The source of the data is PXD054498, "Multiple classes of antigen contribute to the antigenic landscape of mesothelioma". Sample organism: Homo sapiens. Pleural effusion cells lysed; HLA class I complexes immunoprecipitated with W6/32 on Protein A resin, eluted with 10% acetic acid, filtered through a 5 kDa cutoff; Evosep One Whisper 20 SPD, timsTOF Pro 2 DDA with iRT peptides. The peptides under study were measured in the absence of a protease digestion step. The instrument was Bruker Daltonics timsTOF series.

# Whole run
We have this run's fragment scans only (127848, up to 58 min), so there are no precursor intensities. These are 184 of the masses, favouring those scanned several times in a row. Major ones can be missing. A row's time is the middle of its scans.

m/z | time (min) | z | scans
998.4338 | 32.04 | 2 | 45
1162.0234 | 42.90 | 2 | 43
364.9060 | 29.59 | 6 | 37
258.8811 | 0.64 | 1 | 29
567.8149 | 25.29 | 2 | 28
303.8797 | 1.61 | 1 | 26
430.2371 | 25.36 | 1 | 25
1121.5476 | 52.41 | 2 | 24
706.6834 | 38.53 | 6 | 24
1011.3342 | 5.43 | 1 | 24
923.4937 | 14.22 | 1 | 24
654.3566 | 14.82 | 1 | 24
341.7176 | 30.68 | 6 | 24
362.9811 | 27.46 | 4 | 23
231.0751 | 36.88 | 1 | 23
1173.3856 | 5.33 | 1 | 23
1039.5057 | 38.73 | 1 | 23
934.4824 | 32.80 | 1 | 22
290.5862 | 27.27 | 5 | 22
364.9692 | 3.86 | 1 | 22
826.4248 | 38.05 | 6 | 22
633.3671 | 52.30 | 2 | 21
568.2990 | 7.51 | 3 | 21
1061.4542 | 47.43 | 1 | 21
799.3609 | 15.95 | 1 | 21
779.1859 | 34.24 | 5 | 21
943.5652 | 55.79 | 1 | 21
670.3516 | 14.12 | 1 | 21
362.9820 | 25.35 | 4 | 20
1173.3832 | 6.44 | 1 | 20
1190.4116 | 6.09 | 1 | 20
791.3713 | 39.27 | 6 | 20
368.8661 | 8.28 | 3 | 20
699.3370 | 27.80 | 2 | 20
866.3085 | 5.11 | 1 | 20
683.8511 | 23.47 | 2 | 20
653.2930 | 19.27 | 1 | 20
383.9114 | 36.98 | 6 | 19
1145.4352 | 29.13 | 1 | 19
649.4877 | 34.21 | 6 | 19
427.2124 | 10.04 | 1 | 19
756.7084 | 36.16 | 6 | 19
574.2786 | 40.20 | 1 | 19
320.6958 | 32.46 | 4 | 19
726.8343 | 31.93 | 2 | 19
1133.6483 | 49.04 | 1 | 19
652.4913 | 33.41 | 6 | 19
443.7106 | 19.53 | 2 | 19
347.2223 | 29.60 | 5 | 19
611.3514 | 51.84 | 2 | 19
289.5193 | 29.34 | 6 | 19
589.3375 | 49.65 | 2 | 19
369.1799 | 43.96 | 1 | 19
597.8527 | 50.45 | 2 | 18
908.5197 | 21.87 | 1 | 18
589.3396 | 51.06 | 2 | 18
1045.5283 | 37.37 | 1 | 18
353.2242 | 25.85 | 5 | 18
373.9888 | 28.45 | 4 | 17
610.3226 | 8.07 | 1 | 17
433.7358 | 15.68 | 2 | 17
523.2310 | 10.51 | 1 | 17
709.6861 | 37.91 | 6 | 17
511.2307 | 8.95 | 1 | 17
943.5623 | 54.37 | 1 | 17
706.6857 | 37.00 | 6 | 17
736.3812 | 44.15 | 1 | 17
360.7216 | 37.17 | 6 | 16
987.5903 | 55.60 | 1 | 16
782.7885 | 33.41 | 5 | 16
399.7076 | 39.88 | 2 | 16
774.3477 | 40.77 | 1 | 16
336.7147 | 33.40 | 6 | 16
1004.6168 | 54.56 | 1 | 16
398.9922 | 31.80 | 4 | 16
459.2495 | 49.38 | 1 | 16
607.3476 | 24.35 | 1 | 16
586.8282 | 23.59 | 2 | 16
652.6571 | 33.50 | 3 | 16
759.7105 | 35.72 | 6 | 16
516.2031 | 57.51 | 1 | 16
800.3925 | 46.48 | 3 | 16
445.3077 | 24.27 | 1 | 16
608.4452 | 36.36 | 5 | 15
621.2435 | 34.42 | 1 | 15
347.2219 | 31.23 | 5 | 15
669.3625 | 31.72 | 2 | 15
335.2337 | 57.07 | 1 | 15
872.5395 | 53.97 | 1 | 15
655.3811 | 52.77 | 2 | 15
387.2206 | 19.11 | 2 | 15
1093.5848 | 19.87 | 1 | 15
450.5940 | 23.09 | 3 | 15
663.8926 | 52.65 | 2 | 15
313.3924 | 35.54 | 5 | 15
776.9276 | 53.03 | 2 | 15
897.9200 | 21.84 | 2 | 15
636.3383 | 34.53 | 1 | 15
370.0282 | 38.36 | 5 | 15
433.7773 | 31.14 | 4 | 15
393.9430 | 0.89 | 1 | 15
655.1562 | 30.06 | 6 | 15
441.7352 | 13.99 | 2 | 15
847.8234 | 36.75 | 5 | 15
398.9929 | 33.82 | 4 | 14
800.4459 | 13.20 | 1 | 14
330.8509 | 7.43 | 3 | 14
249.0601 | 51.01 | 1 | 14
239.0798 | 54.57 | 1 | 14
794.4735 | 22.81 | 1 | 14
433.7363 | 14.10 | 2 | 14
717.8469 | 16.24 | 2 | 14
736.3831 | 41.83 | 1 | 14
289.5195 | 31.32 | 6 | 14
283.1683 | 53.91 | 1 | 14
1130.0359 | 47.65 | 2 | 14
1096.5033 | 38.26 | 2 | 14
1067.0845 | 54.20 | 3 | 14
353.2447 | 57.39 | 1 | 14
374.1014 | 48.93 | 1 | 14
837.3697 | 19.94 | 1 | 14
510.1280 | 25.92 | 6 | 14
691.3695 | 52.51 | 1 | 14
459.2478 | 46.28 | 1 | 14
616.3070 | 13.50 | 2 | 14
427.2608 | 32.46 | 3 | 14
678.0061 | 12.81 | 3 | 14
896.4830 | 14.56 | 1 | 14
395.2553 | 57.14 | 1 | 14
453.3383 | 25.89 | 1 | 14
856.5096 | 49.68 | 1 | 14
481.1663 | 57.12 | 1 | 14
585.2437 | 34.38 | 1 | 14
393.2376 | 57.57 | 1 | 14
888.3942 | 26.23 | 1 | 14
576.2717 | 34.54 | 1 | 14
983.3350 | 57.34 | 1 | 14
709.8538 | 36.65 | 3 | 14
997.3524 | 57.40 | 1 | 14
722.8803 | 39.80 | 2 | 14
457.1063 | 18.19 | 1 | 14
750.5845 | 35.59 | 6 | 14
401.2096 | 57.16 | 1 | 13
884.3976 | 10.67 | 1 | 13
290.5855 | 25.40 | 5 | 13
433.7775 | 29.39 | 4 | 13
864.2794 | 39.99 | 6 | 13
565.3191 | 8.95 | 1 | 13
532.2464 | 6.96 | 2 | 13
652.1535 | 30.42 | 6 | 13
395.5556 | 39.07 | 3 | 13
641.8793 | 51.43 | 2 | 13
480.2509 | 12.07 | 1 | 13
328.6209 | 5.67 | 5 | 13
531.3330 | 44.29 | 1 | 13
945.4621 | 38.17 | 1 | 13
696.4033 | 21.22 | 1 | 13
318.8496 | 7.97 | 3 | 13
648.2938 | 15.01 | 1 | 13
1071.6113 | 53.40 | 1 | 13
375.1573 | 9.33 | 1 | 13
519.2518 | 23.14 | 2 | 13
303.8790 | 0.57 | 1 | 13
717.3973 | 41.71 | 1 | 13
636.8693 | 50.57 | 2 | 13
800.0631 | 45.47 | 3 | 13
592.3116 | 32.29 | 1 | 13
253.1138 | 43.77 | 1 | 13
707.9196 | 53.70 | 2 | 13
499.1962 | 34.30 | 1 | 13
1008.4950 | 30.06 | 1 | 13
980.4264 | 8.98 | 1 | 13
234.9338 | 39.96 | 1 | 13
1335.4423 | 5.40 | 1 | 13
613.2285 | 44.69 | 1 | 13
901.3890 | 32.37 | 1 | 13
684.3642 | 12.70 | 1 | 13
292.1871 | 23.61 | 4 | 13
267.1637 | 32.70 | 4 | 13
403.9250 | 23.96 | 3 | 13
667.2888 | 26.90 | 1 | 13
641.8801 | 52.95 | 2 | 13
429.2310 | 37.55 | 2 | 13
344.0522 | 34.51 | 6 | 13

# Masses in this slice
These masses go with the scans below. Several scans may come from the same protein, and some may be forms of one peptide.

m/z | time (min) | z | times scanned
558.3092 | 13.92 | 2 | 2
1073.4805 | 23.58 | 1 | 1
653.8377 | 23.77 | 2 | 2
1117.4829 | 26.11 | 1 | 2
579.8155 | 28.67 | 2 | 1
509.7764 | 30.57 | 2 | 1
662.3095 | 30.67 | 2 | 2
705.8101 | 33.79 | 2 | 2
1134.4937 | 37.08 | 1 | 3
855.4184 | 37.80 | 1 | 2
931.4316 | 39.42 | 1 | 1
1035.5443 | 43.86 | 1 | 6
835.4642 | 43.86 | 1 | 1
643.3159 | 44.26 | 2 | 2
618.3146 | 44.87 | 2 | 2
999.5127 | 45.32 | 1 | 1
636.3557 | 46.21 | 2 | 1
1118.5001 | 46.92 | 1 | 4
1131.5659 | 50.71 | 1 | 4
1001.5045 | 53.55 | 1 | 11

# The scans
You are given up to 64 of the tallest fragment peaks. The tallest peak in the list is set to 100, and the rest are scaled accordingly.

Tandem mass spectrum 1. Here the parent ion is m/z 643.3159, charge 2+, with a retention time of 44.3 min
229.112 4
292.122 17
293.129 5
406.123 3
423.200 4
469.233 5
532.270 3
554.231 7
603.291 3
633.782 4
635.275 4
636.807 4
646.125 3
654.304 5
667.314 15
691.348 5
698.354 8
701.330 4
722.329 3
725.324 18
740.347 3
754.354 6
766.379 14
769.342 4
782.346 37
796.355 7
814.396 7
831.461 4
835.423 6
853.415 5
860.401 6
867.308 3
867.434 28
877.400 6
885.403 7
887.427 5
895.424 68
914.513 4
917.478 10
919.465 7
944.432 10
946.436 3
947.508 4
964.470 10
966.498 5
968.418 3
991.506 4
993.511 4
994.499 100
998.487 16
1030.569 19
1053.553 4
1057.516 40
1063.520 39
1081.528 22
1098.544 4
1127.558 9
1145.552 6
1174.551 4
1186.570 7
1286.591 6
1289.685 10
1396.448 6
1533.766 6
Interpreted peaks: 292.122 is y2 +SW, 698.354 is y6, 944.432 is y8 +MD, 1057.516 is y9 +L, 1186.570 is y10 +E, 229.112 is b2 +VE, 725.324 is b6, 782.346 is b7 +G, 895.424 is b8 +I, 994.499 is b9 +V, 1081.528 is b10 +S, 877.400 is b8-H2O, 1063.520 is b10-H2O, 532.270 is b10-H2O++, 754.354 is a7, 867.434 is a8, 966.498 is a9, 423.200 is DHGI internal, 293.129 is y2 M+1
Best match: VELMDHGIVSW - 99%
Source protein: Engulfment and cell motility protein 1 (ELMO1, Q92556)

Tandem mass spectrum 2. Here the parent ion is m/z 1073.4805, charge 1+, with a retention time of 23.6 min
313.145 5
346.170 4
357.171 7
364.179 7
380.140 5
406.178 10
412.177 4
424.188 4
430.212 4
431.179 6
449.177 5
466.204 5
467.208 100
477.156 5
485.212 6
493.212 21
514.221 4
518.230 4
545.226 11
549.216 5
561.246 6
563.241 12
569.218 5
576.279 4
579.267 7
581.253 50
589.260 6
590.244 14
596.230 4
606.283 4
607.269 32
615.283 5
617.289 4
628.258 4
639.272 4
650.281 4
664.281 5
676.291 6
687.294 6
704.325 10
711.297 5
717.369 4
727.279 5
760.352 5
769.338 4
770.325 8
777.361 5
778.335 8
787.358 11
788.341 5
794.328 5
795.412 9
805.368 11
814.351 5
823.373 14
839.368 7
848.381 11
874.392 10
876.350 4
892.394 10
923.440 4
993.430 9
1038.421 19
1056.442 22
Interpreted peaks: 467.208 is y4, 581.253 is y5 +N, 823.373 is y7 +LE, 364.179 is b3 +SYL, 493.212 is b4 +E, 607.269 is b5 +N, 704.325 is b6 +P, 805.368 is b7 +T, 892.394 is b8 +S, 563.241 is y5-H2O, 589.260 is b5-H2O, 590.244 is b5-NH3, 687.294 is b6-NH3, 787.358 is b7-H2O, 788.341 is b7-NH3, 874.392 is b8-H2O, 579.267 is a5, 777.361 is a7, 1056.442 is precursor-NH3, 313.145 is NPT internal, 357.171 is LEN internal
Best match: SYLENPTSY - 99%
Source protein: Transcription factor EB (TFEB, P19484)

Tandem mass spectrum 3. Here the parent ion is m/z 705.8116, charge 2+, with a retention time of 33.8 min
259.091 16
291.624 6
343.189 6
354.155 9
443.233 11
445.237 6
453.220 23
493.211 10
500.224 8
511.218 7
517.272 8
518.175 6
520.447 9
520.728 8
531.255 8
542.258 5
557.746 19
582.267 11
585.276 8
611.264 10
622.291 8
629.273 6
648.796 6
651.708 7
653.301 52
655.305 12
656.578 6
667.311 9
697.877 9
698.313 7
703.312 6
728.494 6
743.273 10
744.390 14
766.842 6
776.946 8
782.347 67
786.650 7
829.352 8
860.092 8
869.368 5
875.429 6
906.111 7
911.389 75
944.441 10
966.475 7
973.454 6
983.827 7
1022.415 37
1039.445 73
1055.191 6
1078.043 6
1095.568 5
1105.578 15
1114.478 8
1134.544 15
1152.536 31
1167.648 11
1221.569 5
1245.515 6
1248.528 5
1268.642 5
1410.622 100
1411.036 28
Interpreted peaks: 453.220 is y3 +RMF, 582.267 is y4 +E, 653.301 is y5 +A, 782.347 is y6 +E, 911.389 is y7 +E, 1039.445 is y8 +Q, 1152.536 is y9 +I, 259.091 is b2 +EE, 500.224 is b4 +IQ, 629.273 is b5 +E, 829.352 is b7 +EA, 1114.478 is b9 +ER, 557.746 is b9++, 1245.515 is b10 +M, 1022.415 is y8-NH3, 511.218 is y8-H2O++, 611.264 is b5-H2O, 1410.622 is precursor
Best match: EEIQEEAERMF - 99%
Source protein: Inner centromere protein (INCENP, Q9NQS7)

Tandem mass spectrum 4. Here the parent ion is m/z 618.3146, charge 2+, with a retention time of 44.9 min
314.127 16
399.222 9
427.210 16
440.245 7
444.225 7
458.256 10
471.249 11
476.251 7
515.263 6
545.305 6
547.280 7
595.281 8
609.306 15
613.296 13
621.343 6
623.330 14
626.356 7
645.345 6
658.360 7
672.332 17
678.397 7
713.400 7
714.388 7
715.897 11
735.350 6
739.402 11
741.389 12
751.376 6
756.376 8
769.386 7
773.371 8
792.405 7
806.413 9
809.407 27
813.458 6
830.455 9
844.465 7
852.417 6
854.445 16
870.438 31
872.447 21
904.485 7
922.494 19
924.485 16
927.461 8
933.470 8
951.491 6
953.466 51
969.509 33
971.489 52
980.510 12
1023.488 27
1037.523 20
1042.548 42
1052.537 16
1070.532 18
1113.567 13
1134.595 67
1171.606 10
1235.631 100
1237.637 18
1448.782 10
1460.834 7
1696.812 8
Interpreted peaks: 623.330 is y5, 809.407 is y6 +W, 922.494 is y7 +L, 1037.523 is y8 +D, 1134.595 is y9 +P, 314.127 is b3 +TPD, 427.210 is b4 +L, 613.296 is b5 +W, 741.389 is b6 +K, 870.438 is b7 +E, 971.489 is b8 +T, 1070.532 is b9 +V, 792.405 is y6-NH3, 904.485 is y7-H2O, 595.281 is b5-H2O, 852.417 is b7-H2O, 953.466 is b8-H2O, 1052.537 is b9-H2O, 399.222 is a4, 713.400 is a6, 1042.548 is a9, 609.306 is precursor-H2O++, 1235.631 is precursor, 444.225 is WKE internal, 458.256 is KETV internal, 769.386 is PDLWKE internal
Best match: TPDLWKETVF - 99%
Source protein: Small ribosomal subunit protein uS5 (RPS2, P15880)

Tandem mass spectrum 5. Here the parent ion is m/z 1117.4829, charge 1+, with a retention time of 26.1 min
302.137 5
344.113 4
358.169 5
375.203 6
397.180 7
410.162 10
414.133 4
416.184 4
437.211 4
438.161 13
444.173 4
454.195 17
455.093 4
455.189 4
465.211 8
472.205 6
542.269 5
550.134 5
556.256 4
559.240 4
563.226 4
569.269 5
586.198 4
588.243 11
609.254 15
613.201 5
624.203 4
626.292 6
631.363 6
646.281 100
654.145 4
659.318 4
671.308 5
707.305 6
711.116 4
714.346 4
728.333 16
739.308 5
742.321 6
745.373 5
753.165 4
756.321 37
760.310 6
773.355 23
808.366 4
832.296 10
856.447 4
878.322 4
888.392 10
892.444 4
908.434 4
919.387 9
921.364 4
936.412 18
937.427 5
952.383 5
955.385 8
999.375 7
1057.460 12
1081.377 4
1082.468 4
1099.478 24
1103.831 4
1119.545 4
Interpreted peaks: 646.281 is y5, 760.310 is y6 +N, 888.392 is y7 +Q, 358.169 is b3 +QTQ, 472.205 is b4 +N, 569.269 is b5 +P, 626.292 is b6 +G, 773.355 is b7 +F, 936.412 is b8 +Y, 454.195 is b4-H2O, 455.189 is b4-NH3, 609.254 is b6-NH3, 756.321 is b7-NH3, 919.387 is b8-NH3, 1099.478 is precursor-H2O, 397.180 is QNPG internal, 416.184 is NPGF internal, 465.211 is PGFY internal, 937.427 is b8 M+1
Best match: QTQNPGFYY - 99%
Source protein: Trafficking protein particle complex subunit 11 (TRAPPC11, Q7Z392)

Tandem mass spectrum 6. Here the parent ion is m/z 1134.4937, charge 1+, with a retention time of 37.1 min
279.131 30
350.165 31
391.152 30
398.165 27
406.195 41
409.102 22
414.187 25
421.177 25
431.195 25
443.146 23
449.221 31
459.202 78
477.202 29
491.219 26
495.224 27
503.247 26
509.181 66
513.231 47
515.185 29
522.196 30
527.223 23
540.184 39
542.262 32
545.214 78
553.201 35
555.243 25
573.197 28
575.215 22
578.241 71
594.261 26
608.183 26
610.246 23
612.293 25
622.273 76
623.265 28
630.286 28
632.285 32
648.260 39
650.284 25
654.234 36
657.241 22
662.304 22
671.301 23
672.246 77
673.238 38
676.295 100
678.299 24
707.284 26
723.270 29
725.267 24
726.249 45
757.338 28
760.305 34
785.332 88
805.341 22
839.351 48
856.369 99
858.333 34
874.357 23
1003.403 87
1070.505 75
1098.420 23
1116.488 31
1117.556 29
Interpreted peaks: 279.131 is y2 +M(+15.99)L, 350.165 is y3 +A, 513.231 is y4 +Y, 676.295 is y5 +Y, 805.341 is y6 +E, 459.202 is b4, 622.273 is b5 +Y, 785.332 is b6 +Y, 856.369 is b7 +A, 1003.403 is b8 +M(+15.99), 495.224 is y4-H2O, 612.293 is y5-CH4SO, 757.338 is a6, 1070.505 is precursor-CH4SO, 1116.488 is precursor-H2O, 398.165 is YYA internal, 406.195 is IEY internal
Best match: SEIEYYAM(+15.99)L - 99%
Source protein: Large ribosomal subunit protein eL30 (RPL30, P62888)

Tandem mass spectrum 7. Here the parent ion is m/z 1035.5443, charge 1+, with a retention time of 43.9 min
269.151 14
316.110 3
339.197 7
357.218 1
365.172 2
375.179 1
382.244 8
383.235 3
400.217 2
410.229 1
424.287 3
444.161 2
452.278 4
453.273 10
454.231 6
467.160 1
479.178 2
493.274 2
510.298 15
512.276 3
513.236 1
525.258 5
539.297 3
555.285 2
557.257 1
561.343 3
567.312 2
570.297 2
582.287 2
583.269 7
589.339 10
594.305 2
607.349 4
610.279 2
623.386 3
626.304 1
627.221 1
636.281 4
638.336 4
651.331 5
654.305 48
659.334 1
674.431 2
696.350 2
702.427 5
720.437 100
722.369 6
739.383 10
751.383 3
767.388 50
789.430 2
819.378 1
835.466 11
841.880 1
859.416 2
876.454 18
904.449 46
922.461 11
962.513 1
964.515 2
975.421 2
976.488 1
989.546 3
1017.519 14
Interpreted peaks: 382.244 is y3 +IHL, 453.273 is y4 +A, 510.298 is y5 +G, 623.386 is y6 +L, 720.437 is y7 +P, 835.466 is y8 +D, 964.515 is y9 +E, 316.110 is b3 +AED, 583.269 is b6 +PLG, 654.305 is b7 +A, 767.388 is b8 +I, 904.449 is b9 +H, 626.304 is a7, 876.454 is a9, 1017.519 is precursor-H2O, 339.197 is PLGA internal, 452.278 is PLGAI internal, 589.339 is PLGAIH internal
Best match: AEDPLGAIHL - 99%
Source protein: Pleckstrin (PLEK, P08567)

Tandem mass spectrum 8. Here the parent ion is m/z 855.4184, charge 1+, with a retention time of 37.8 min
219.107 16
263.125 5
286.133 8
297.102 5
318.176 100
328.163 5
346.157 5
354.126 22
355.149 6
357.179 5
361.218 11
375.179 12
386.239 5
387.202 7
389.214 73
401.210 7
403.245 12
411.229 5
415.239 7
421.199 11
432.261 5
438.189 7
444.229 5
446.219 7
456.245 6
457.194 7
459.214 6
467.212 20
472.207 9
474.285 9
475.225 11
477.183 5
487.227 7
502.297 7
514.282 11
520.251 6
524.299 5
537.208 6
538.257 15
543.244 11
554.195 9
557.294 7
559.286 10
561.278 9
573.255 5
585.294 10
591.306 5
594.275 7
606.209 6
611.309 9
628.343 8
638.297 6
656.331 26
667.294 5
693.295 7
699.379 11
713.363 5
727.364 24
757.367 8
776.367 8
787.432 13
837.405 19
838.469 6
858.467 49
Interpreted peaks: 297.102 is y2 +DY, 354.126 is y3 +G, 467.212 is y4 +I, 538.257 is y5 +A, 219.107 is b2 +AF, 318.176 is b3 +V, 389.214 is b4 +A, 502.297 is b5 +I, 520.251 is y5-H2O, 656.331 is b7-H2O, 361.218 is a4, 837.405 is precursor-H2O, 286.133 is IGD internal, 357.179 is AIGD internal
Best match: AFVAIGDY - 99%
Source protein: Small ribosomal subunit protein uS5 (RPS2, P15880)

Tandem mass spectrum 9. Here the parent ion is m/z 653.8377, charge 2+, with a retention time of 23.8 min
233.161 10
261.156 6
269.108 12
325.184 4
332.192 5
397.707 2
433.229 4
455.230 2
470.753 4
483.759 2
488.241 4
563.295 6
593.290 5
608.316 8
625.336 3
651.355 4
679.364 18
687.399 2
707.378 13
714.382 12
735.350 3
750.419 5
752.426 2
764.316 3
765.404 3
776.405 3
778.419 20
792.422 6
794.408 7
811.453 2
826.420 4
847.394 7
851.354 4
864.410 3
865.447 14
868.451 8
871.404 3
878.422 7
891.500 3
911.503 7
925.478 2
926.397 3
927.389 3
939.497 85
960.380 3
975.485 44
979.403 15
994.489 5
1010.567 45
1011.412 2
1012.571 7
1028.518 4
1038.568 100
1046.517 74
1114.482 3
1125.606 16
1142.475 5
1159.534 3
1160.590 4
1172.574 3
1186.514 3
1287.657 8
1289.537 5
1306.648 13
Interpreted peaks: 269.108 is y2 +SY, 593.290 is y6, 878.422 is y8 +RE, 975.485 is y9 +P, 488.241 is y9++, 1046.517 is y10 +A, 261.156 is b2 +FI, 332.192 is b3 +A, 714.382 is b6 +PRE, 811.453 is b7 +P, 868.451 is b8 +G, 939.497 is b9 +A, 1038.568 is b10 +V, 1125.606 is b11 +S, 563.295 is b11++, 1028.518 is y10-H2O, 794.408 is b7-NH3, 397.707 is b7-NH3++, 233.161 is a2, 911.503 is a9, 1010.567 is a10, 1306.648 is precursor, 325.184 is PGAV internal
Best match: FIAPREPGAVSY - 99%
Source protein: Nicastrin (NCSTN, Q92542)

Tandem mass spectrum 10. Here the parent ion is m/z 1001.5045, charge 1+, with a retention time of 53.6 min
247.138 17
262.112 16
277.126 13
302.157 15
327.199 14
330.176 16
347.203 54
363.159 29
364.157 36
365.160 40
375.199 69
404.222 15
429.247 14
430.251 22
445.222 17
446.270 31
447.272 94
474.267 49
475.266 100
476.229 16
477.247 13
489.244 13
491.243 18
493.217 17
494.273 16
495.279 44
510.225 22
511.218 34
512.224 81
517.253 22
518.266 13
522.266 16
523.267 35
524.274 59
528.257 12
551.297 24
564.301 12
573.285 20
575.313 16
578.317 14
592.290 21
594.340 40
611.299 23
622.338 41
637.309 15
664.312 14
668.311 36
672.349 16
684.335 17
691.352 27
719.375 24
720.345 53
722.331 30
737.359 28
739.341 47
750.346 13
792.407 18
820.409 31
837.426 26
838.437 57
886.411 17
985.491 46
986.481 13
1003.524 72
Interpreted peaks: 528.257 is y4, 684.335 is y6 +GV, 247.138 is b2 +VF, 375.199 is b4 +AG, 474.267 is b5 +V, 363.159 is y3-H2O, 510.225 is y4-H2O, 511.218 is y4-NH3, 737.359 is y7-H2O, 347.203 is a4, 446.270 is a5
Best match: VFAGVFNTF - 90%
Source protein: Coagulation factor XIII A chain (F13A1, P00488)

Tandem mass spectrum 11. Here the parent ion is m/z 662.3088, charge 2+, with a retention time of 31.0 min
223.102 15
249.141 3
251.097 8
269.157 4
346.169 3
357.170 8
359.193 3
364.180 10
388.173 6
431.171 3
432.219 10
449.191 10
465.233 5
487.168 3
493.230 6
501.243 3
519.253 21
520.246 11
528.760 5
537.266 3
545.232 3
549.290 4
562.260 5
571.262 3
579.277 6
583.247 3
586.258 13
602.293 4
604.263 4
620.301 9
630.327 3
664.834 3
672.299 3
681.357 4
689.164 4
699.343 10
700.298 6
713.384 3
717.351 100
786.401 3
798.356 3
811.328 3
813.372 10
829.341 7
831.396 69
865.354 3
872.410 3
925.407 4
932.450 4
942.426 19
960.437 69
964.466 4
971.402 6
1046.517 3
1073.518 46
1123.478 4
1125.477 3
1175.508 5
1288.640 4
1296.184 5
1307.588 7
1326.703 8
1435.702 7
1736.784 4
Relative to scan 2, the neutral mass is about 250.13 Da heavier. The peaks in common include that scan's b3. Moved by the same mass: scan 2's y4 to 717.351 (y6 here), y5 to 831.396 (y7 here), y7 to 1073.518 (y9 here).
Interpreted peaks: 269.157 is y2 +HL, 432.219 is y3 +Y, 519.253 is y4 +S, 620.301 is y5 +T, 717.351 is y6 +P, 831.396 is y7 +N, 960.437 is y8 +E, 1073.518 is y9 +L, 537.266 is y9++, 251.097 is b2 +SY, 364.180 is b3 +L, 493.230 is b4 +E, 501.243 is y4-H2O, 602.293 is y5-H2O, 699.343 is y6-H2O, 813.372 is y7-H2O, 942.426 is y8-H2O, 528.760 is y9-NH3++, 346.169 is b3-H2O, 1175.508 is b10-NH3, 223.102 is a2, 465.233 is a4, 357.170 is LEN internal, 586.258 is PTSYH internal
Best match: SYLENPTSYHL - 99%
Source protein: Transcription factor EB (TFEB, P19484)

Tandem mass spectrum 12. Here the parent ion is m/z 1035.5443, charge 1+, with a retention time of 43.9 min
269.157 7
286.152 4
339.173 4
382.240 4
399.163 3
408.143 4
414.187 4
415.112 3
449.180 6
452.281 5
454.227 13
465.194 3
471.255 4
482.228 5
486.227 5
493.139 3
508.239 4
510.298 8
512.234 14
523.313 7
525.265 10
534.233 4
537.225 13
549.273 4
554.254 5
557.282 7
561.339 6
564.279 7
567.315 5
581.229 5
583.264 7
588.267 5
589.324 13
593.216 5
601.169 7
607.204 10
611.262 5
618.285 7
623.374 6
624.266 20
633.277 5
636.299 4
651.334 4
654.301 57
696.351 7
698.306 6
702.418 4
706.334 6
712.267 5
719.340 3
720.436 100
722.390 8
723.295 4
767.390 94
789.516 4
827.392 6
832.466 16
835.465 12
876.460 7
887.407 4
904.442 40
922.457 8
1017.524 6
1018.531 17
The same precursor as scan 7 and at about the same time. The peaks in common include scan 7's b7, b8, b9, y3, y5, y6, y7 and y8.
Interpreted peaks: 269.157 is y2 +HL, 382.240 is y3 +I, 510.298 is y5 +GA, 623.374 is y6 +L, 720.436 is y7 +P, 835.465 is y8 +D, 583.264 is b6, 654.301 is b7 +A, 767.390 is b8 +I, 904.442 is b9 +H, 508.239 is b5-H2O, 636.299 is b7-H2O, 1017.524 is precursor-H2O, 452.281 is PLGAI internal
Best match: AEDPLGAIHL - 99%
Source protein: Pleckstrin (PLEK, P08567)

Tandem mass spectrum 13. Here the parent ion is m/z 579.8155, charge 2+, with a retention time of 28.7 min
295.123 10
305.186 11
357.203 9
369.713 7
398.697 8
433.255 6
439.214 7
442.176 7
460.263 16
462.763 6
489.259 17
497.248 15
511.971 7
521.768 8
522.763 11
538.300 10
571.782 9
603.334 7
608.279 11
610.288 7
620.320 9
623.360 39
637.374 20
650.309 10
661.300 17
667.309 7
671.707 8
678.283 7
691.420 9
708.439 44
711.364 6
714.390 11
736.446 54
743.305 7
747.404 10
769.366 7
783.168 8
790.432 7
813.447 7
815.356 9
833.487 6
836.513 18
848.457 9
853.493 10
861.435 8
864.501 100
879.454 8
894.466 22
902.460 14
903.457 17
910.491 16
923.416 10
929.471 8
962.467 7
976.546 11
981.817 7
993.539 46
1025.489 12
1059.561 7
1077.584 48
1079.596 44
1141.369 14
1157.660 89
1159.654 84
Interpreted peaks: 295.123 is y2 +EF, 650.309 is y5 +NLQ, 1059.561 is y9, 623.360 is b6, 736.446 is b7 +L, 864.501 is b8 +Q, 993.539 is b9 +E, 521.768 is y9-NH3++, 708.439 is a7, 836.513 is a8, 637.374 is PRGVNL internal
Best match: VPRGVNLQEF - 99%
Source protein: Coagulation factor XIII A chain (F13A1, P00488)

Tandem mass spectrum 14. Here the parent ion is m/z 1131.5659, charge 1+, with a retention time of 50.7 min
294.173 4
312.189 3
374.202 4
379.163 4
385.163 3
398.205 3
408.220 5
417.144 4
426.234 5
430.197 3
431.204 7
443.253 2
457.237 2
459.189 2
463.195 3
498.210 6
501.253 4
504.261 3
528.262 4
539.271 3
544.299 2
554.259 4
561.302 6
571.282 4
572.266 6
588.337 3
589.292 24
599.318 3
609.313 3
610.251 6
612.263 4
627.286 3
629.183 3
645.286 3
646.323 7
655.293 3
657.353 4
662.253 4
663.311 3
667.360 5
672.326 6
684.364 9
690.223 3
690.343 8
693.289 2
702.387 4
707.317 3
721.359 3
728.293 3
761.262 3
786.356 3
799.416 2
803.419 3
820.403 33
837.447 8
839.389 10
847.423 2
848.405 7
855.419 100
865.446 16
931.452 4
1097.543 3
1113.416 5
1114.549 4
Interpreted peaks: 430.197 is y3 +YTF, 645.286 is y5 +TN, 855.419 is y7 +PL, 374.202 is b3 +LYP, 588.337 is b5 +LT, 702.387 is b6 +N, 865.446 is b7 +Y, 627.286 is y5-H2O, 684.364 is b6-H2O, 847.423 is b7-H2O, 848.405 is b7-NH3, 837.447 is a7, 1114.549 is precursor-NH3, 312.189 is PLT internal, 379.163 is TNY internal, 426.234 is PLTN internal, 589.292 is PLTNY internal, 690.343 is PLTNYT internal
Best match: LYPLTNYTF - 99%
Source protein: Cleavage and polyadenylation specificity factor subunit 5 (NUDT21, O43809)

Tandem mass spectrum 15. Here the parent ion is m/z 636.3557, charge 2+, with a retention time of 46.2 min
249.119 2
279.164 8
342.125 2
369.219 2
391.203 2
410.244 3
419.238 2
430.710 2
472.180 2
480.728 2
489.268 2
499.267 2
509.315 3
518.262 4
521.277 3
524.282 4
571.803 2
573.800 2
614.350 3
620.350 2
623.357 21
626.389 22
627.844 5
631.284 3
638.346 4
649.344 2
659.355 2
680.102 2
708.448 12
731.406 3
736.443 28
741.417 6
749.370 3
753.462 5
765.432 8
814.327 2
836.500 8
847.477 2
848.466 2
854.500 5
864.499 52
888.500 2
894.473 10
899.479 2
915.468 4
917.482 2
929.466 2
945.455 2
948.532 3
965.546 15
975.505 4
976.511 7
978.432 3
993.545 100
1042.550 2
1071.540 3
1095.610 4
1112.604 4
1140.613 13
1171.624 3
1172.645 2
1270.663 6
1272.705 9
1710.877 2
Relative to scan 13, this peptide measures about 113.08 Da heavier. Shared peaks include that scan's b6, b7, b8 and b9. Moved by the same mass: that scan's y9 to 1172.645 (y10 here).
Interpreted peaks: 279.164 is y2 +FL, 649.344 is y5 +LQE, 1172.645 is y10, 410.244 is b4, 509.315 is b5 +V, 623.357 is b6 +N, 736.443 is b7 +L, 864.499 is b8 +Q, 993.545 is b9 +E, 1140.613 is b10 +F, 518.262 is y4-H2O, 847.477 is b8-NH3, 975.505 is b9-H2O, 976.511 is b9-NH3, 708.448 is a7, 836.500 is a8, 965.546 is a9, 1112.604 is a10, 627.844 is precursor-NH3++, 524.282 is PRGVN internal
Best match: VPRGVNLQEFL - 99%
Source protein: Coagulation factor XIII A chain (F13A1, P00488)

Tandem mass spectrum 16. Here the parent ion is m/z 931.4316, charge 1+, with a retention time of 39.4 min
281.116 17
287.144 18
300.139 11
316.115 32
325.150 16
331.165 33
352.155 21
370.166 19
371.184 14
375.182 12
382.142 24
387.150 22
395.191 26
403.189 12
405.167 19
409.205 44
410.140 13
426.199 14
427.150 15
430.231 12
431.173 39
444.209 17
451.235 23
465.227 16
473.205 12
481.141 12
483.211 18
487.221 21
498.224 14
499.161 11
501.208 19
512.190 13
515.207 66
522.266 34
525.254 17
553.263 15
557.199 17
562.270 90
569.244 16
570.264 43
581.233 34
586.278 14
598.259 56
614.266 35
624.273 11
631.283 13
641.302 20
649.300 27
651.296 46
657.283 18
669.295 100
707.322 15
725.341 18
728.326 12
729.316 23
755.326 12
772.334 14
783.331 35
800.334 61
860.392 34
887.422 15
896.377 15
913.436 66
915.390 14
Interpreted peaks: 562.270 is y5, 649.300 is y6 +S, 860.392 is y8 +PN, 370.166 is b4, 598.259 is b6 +PM, 669.295 is b7 +A, 800.334 is b8 +M, 631.283 is y6-H2O, 352.155 is b4-H2O, 581.233 is b6-NH3, 570.264 is a6, 641.302 is a7, 772.334 is a8, 300.139 is PMA internal, 431.173 is PMAM internal
Best match: APNSPMAML - 99%
Source protein: Transcription factor EB (TFEB, P19484) (or a close relative)

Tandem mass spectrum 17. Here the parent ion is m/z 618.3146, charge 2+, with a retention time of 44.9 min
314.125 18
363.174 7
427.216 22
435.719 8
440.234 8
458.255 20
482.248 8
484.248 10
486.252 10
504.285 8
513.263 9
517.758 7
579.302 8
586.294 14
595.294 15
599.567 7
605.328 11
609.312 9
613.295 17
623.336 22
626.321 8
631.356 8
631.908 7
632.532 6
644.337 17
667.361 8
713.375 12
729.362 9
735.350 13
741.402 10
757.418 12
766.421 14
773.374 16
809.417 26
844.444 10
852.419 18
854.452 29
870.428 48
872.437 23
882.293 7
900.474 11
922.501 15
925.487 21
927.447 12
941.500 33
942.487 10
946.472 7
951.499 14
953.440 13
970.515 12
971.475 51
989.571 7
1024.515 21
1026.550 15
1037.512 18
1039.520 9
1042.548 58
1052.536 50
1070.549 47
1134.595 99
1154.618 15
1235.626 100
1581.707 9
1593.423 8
Same precursor as scan 4 and at about the same time. Recurring here: scan 4's b7, b8, b9, y5, y6, y7, y8 and y9.
Interpreted peaks: 623.336 is y5, 809.417 is y6 +W, 922.501 is y7 +L, 1037.512 is y8 +D, 1134.595 is y9 +P, 427.216 is b4, 613.295 is b5 +W, 741.402 is b6 +K, 870.428 is b7 +E, 435.719 is b7++, 971.475 is b8 +T, 486.252 is b8++, 1070.549 is b9 +V, 605.328 is y5-H2O, 595.294 is b5-H2O, 852.419 is b7-H2O, 1052.536 is b9-H2O, 1042.548 is a9, 609.312 is precursor-H2O++, 1235.626 is precursor, 458.255 is KETV internal
Best match: TPDLWKETVF - 99%
Source protein: Small ribosomal subunit protein uS5 (RPS2, P15880)

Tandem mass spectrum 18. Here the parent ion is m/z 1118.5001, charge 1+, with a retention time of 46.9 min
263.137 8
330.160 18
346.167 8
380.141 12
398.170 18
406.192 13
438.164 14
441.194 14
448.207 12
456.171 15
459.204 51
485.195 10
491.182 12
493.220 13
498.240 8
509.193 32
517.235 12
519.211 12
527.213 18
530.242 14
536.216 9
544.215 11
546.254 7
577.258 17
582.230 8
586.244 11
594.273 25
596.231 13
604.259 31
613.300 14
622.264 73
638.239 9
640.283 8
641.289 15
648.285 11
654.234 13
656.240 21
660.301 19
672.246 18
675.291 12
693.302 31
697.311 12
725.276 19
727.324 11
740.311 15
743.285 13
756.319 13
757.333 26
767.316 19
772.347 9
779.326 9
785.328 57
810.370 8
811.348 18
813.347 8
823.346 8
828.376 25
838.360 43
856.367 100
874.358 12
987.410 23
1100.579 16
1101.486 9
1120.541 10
Relative to scan 6, the neutral mass is about 15.99 Da lighter. Recurring here: scan 6's b4, b5, b6 and b7. Moved by the same mass: that scan's b8 to 987.410, y2 to 263.137, y5 to 660.301.
Interpreted peaks: 263.137 is y2 +ML, 660.301 is y5 +YYA, 330.160 is b3 +SEI, 459.204 is b4 +E, 622.264 is b5 +Y, 785.328 is b6 +Y, 856.367 is b7 +A, 987.410 is b8 +M, 441.194 is b4-H2O, 604.259 is b5-H2O, 767.316 is b6-H2O, 838.360 is b7-H2O, 594.273 is a5, 757.333 is a6, 828.376 is a7, 1101.486 is precursor-NH3, 398.170 is YYA internal, 406.192 is IEY internal, 438.164 is EYY-H2O internal, 456.171 is EYY internal, 527.213 is EYYA internal
Best match: SEIEYYAML - 99%
Source protein: Large ribosomal subunit protein eL30 (RPL30, P62888)

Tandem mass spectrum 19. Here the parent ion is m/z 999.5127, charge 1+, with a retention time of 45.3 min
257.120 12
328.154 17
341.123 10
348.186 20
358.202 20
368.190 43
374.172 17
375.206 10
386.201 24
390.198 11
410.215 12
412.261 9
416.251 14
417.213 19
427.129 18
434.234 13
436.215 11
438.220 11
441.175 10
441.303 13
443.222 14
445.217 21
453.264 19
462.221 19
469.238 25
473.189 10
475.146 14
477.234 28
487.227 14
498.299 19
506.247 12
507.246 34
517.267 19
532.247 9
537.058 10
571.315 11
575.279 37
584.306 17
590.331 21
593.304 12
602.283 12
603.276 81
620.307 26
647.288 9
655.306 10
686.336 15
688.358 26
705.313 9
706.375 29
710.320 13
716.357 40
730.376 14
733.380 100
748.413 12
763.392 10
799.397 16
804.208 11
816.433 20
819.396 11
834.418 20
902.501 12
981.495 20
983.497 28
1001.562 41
Interpreted peaks: 348.186 is b3 +AYL, 506.247 is b5 +SA, 620.307 is b6 +N, 733.380 is b7 +I, 834.418 is b8 +T, 477.234 is y4-NH3, 417.213 is b4-H2O, 602.283 is b6-H2O, 603.276 is b6-NH3, 716.357 is b7-NH3, 816.433 is b8-H2O, 981.495 is precursor-H2O, 386.201 is LSAN internal
Best match: AYLSANITF - 99%
Source protein: Coagulation factor XIII A chain (F13A1, P00488)

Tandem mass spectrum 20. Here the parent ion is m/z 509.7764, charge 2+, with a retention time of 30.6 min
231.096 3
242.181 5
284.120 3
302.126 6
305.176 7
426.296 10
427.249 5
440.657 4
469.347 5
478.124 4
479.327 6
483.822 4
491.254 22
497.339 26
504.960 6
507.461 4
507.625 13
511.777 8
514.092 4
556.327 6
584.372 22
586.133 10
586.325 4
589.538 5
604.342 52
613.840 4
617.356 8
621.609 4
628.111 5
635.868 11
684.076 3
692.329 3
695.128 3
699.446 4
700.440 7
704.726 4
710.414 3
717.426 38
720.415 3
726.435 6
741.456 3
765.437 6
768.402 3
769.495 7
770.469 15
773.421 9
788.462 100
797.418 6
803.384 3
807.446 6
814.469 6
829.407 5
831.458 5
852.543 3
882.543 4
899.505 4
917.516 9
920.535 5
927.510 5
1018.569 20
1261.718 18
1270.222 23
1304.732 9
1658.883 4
Interpreted peaks: 491.254 is y4, 604.342 is y5 +L, 717.426 is y6 +I, 788.462 is y7 +A, 917.516 is y8 +E, 231.096 is b2 +TE, 302.126 is b3 +A, 814.469 is b8, 586.325 is y5-H2O, 770.469 is y7-H2O, 899.505 is y8-H2O, 284.120 is b3-H2O, 710.414 is b7-NH3, 797.418 is b8-NH3, 242.181 is LK internal, 427.249 is EAIL internal
Best match: TEAILKASW - 99%
Source protein: NBAS subunit of NRZ tethering complex (NBAS, A2RRP1)

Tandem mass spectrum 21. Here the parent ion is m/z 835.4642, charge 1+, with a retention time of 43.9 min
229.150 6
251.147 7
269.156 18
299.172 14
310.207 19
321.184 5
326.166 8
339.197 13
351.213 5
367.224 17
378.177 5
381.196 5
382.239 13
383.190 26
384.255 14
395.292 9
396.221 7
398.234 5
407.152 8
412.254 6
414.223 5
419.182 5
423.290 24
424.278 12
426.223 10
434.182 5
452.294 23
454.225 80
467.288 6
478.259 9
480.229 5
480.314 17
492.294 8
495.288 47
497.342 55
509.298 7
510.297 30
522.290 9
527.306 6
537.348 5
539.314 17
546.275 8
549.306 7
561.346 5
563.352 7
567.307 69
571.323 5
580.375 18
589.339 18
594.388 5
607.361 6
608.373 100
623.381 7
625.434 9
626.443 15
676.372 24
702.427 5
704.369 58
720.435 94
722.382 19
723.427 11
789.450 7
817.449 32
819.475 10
Compared with scan 7, the neutral mass is about 200.08 Da lighter. The peaks in common include scan 7's y3, y5, y6 and y7. Moved by the same mass: that scan's b6 to 383.190 (b4 here), b7 to 454.225 (b5 here), b8 to 567.307 (b6 here), b9 to 704.369 (b7 here).
Interpreted peaks: 269.156 is y2 +HL, 382.239 is y3 +I, 510.297 is y5 +GA, 623.381 is y6 +L, 720.435 is y7 +P, 326.166 is b3 +DPL, 383.190 is b4 +G, 454.225 is b5 +A, 567.307 is b6 +I, 704.369 is b7 +H, 251.147 is y2-H2O, 549.306 is b6-H2O, 426.223 is a5, 539.314 is a6, 676.372 is a7, 817.449 is precursor-H2O, 339.197 is PLGA internal, 589.339 is PLGAIH internal
Best match: DPLGAIHL - 99%
Source protein: Pleckstrin (PLEK, P08567)

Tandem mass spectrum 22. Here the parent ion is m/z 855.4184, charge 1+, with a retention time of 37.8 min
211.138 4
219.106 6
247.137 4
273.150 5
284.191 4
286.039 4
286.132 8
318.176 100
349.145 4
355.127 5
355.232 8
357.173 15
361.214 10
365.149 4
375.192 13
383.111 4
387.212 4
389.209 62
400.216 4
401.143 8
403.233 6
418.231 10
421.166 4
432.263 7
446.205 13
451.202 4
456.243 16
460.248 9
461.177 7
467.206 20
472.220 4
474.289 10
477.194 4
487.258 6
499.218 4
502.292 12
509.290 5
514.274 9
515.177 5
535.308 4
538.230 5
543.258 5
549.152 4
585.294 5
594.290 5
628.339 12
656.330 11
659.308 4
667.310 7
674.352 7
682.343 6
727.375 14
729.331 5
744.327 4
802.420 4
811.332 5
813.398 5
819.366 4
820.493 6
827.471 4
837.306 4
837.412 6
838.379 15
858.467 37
Same precursor as scan 8 and at about the same time. Recurring here: scan 8's b2, b3, b4, b5 and y4.
Interpreted peaks: 467.206 is y4, 538.230 is y5 +A, 219.106 is b2 +AF, 318.176 is b3 +V, 389.209 is b4 +A, 502.292 is b5 +I, 674.352 is b7 +GD, 656.330 is b7-H2O, 361.214 is a4, 837.412 is precursor-H2O, 838.379 is precursor-NH3, 284.191 is VAI internal, 286.132 is IGD internal, 357.173 is AIGD internal
Best match: AFVAIGDY - 99%
Source protein: Small ribosomal subunit protein uS5 (RPS2, P15880)

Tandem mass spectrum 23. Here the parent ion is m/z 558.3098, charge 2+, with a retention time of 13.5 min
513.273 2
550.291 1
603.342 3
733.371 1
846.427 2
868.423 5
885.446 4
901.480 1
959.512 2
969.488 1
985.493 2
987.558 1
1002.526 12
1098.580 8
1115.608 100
Interpreted peaks: 603.342 is y5, 846.427 is y7 +NE, 959.512 is y8 +I, 513.273 is b4, 885.446 is b7 +TRD, 868.423 is b7-NH3, 1115.608 is precursor
Best match: RINETRDVL - 90%
Source protein: Coagulation factor XIII A chain (F13A1, P00488)

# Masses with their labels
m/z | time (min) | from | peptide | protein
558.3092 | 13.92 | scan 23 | RINETRDVL | F13A1
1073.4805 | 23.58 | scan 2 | SYLENPTSY | TFEB
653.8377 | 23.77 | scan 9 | FIAPREPGAVSY | NCSTN
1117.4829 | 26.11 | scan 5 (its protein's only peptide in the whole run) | QTQNPGFYY | TRAPPC11 (rests on one peptide)
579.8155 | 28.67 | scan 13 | VPRGVNLQEF | F13A1
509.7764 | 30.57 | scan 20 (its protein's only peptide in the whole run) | TEAILKASW | NBAS (rests on one peptide)
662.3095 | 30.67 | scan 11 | SYLENPTSYHL | TFEB
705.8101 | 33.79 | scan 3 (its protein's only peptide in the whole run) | EEIQEEAERMF | INCENP (rests on one peptide)
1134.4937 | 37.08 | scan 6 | SEIEYYAM(+15.99)L | RPL30
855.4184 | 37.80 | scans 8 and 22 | AFVAIGDY | RPS2
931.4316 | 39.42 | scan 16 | APNSPMAML | TFEB (or a close relative)
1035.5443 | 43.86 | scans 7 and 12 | AEDPLGAIHL | PLEK
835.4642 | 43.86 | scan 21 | DPLGAIHL | PLEK
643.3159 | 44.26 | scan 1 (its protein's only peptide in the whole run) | VELMDHGIVSW | ELMO1 (rests on one peptide)
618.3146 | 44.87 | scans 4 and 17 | TPDLWKETVF | RPS2
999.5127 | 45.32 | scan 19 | AYLSANITF | F13A1
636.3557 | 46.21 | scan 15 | VPRGVNLQEFL | F13A1
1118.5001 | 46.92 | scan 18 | SEIEYYAML | RPL30
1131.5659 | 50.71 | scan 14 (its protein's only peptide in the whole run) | LYPLTNYTF | NUDT21 (rests on one peptide)
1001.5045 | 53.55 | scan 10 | VFAGVFNTF | F13A1

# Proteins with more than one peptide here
- Scans 2, 11 and 16: 3 peptides of Transcription factor EB (TFEB, P19484). These scans cover residues 74-84 and 139-147 of its 476 residues. 1 of the peptides could also come from a close relative.
- Scans 4, 8, 17 and 22: 2 peptides of Small ribosomal subunit protein uS5 (RPS2, P15880). These scans cover residues 126-133 and 252-261 of its 293 residues.
- Scans 7, 12 and 21: 2 peptides of Pleckstrin (PLEK, P08567). These scans cover residues 283-292 of its 350 residues.
- Scans 10, 13, 15, 19 and 23: 5 peptides of Coagulation factor XIII A chain (F13A1, P00488). These scans cover residues 36-46, 317-325, 552-560 and 612-620 of its 732 residues.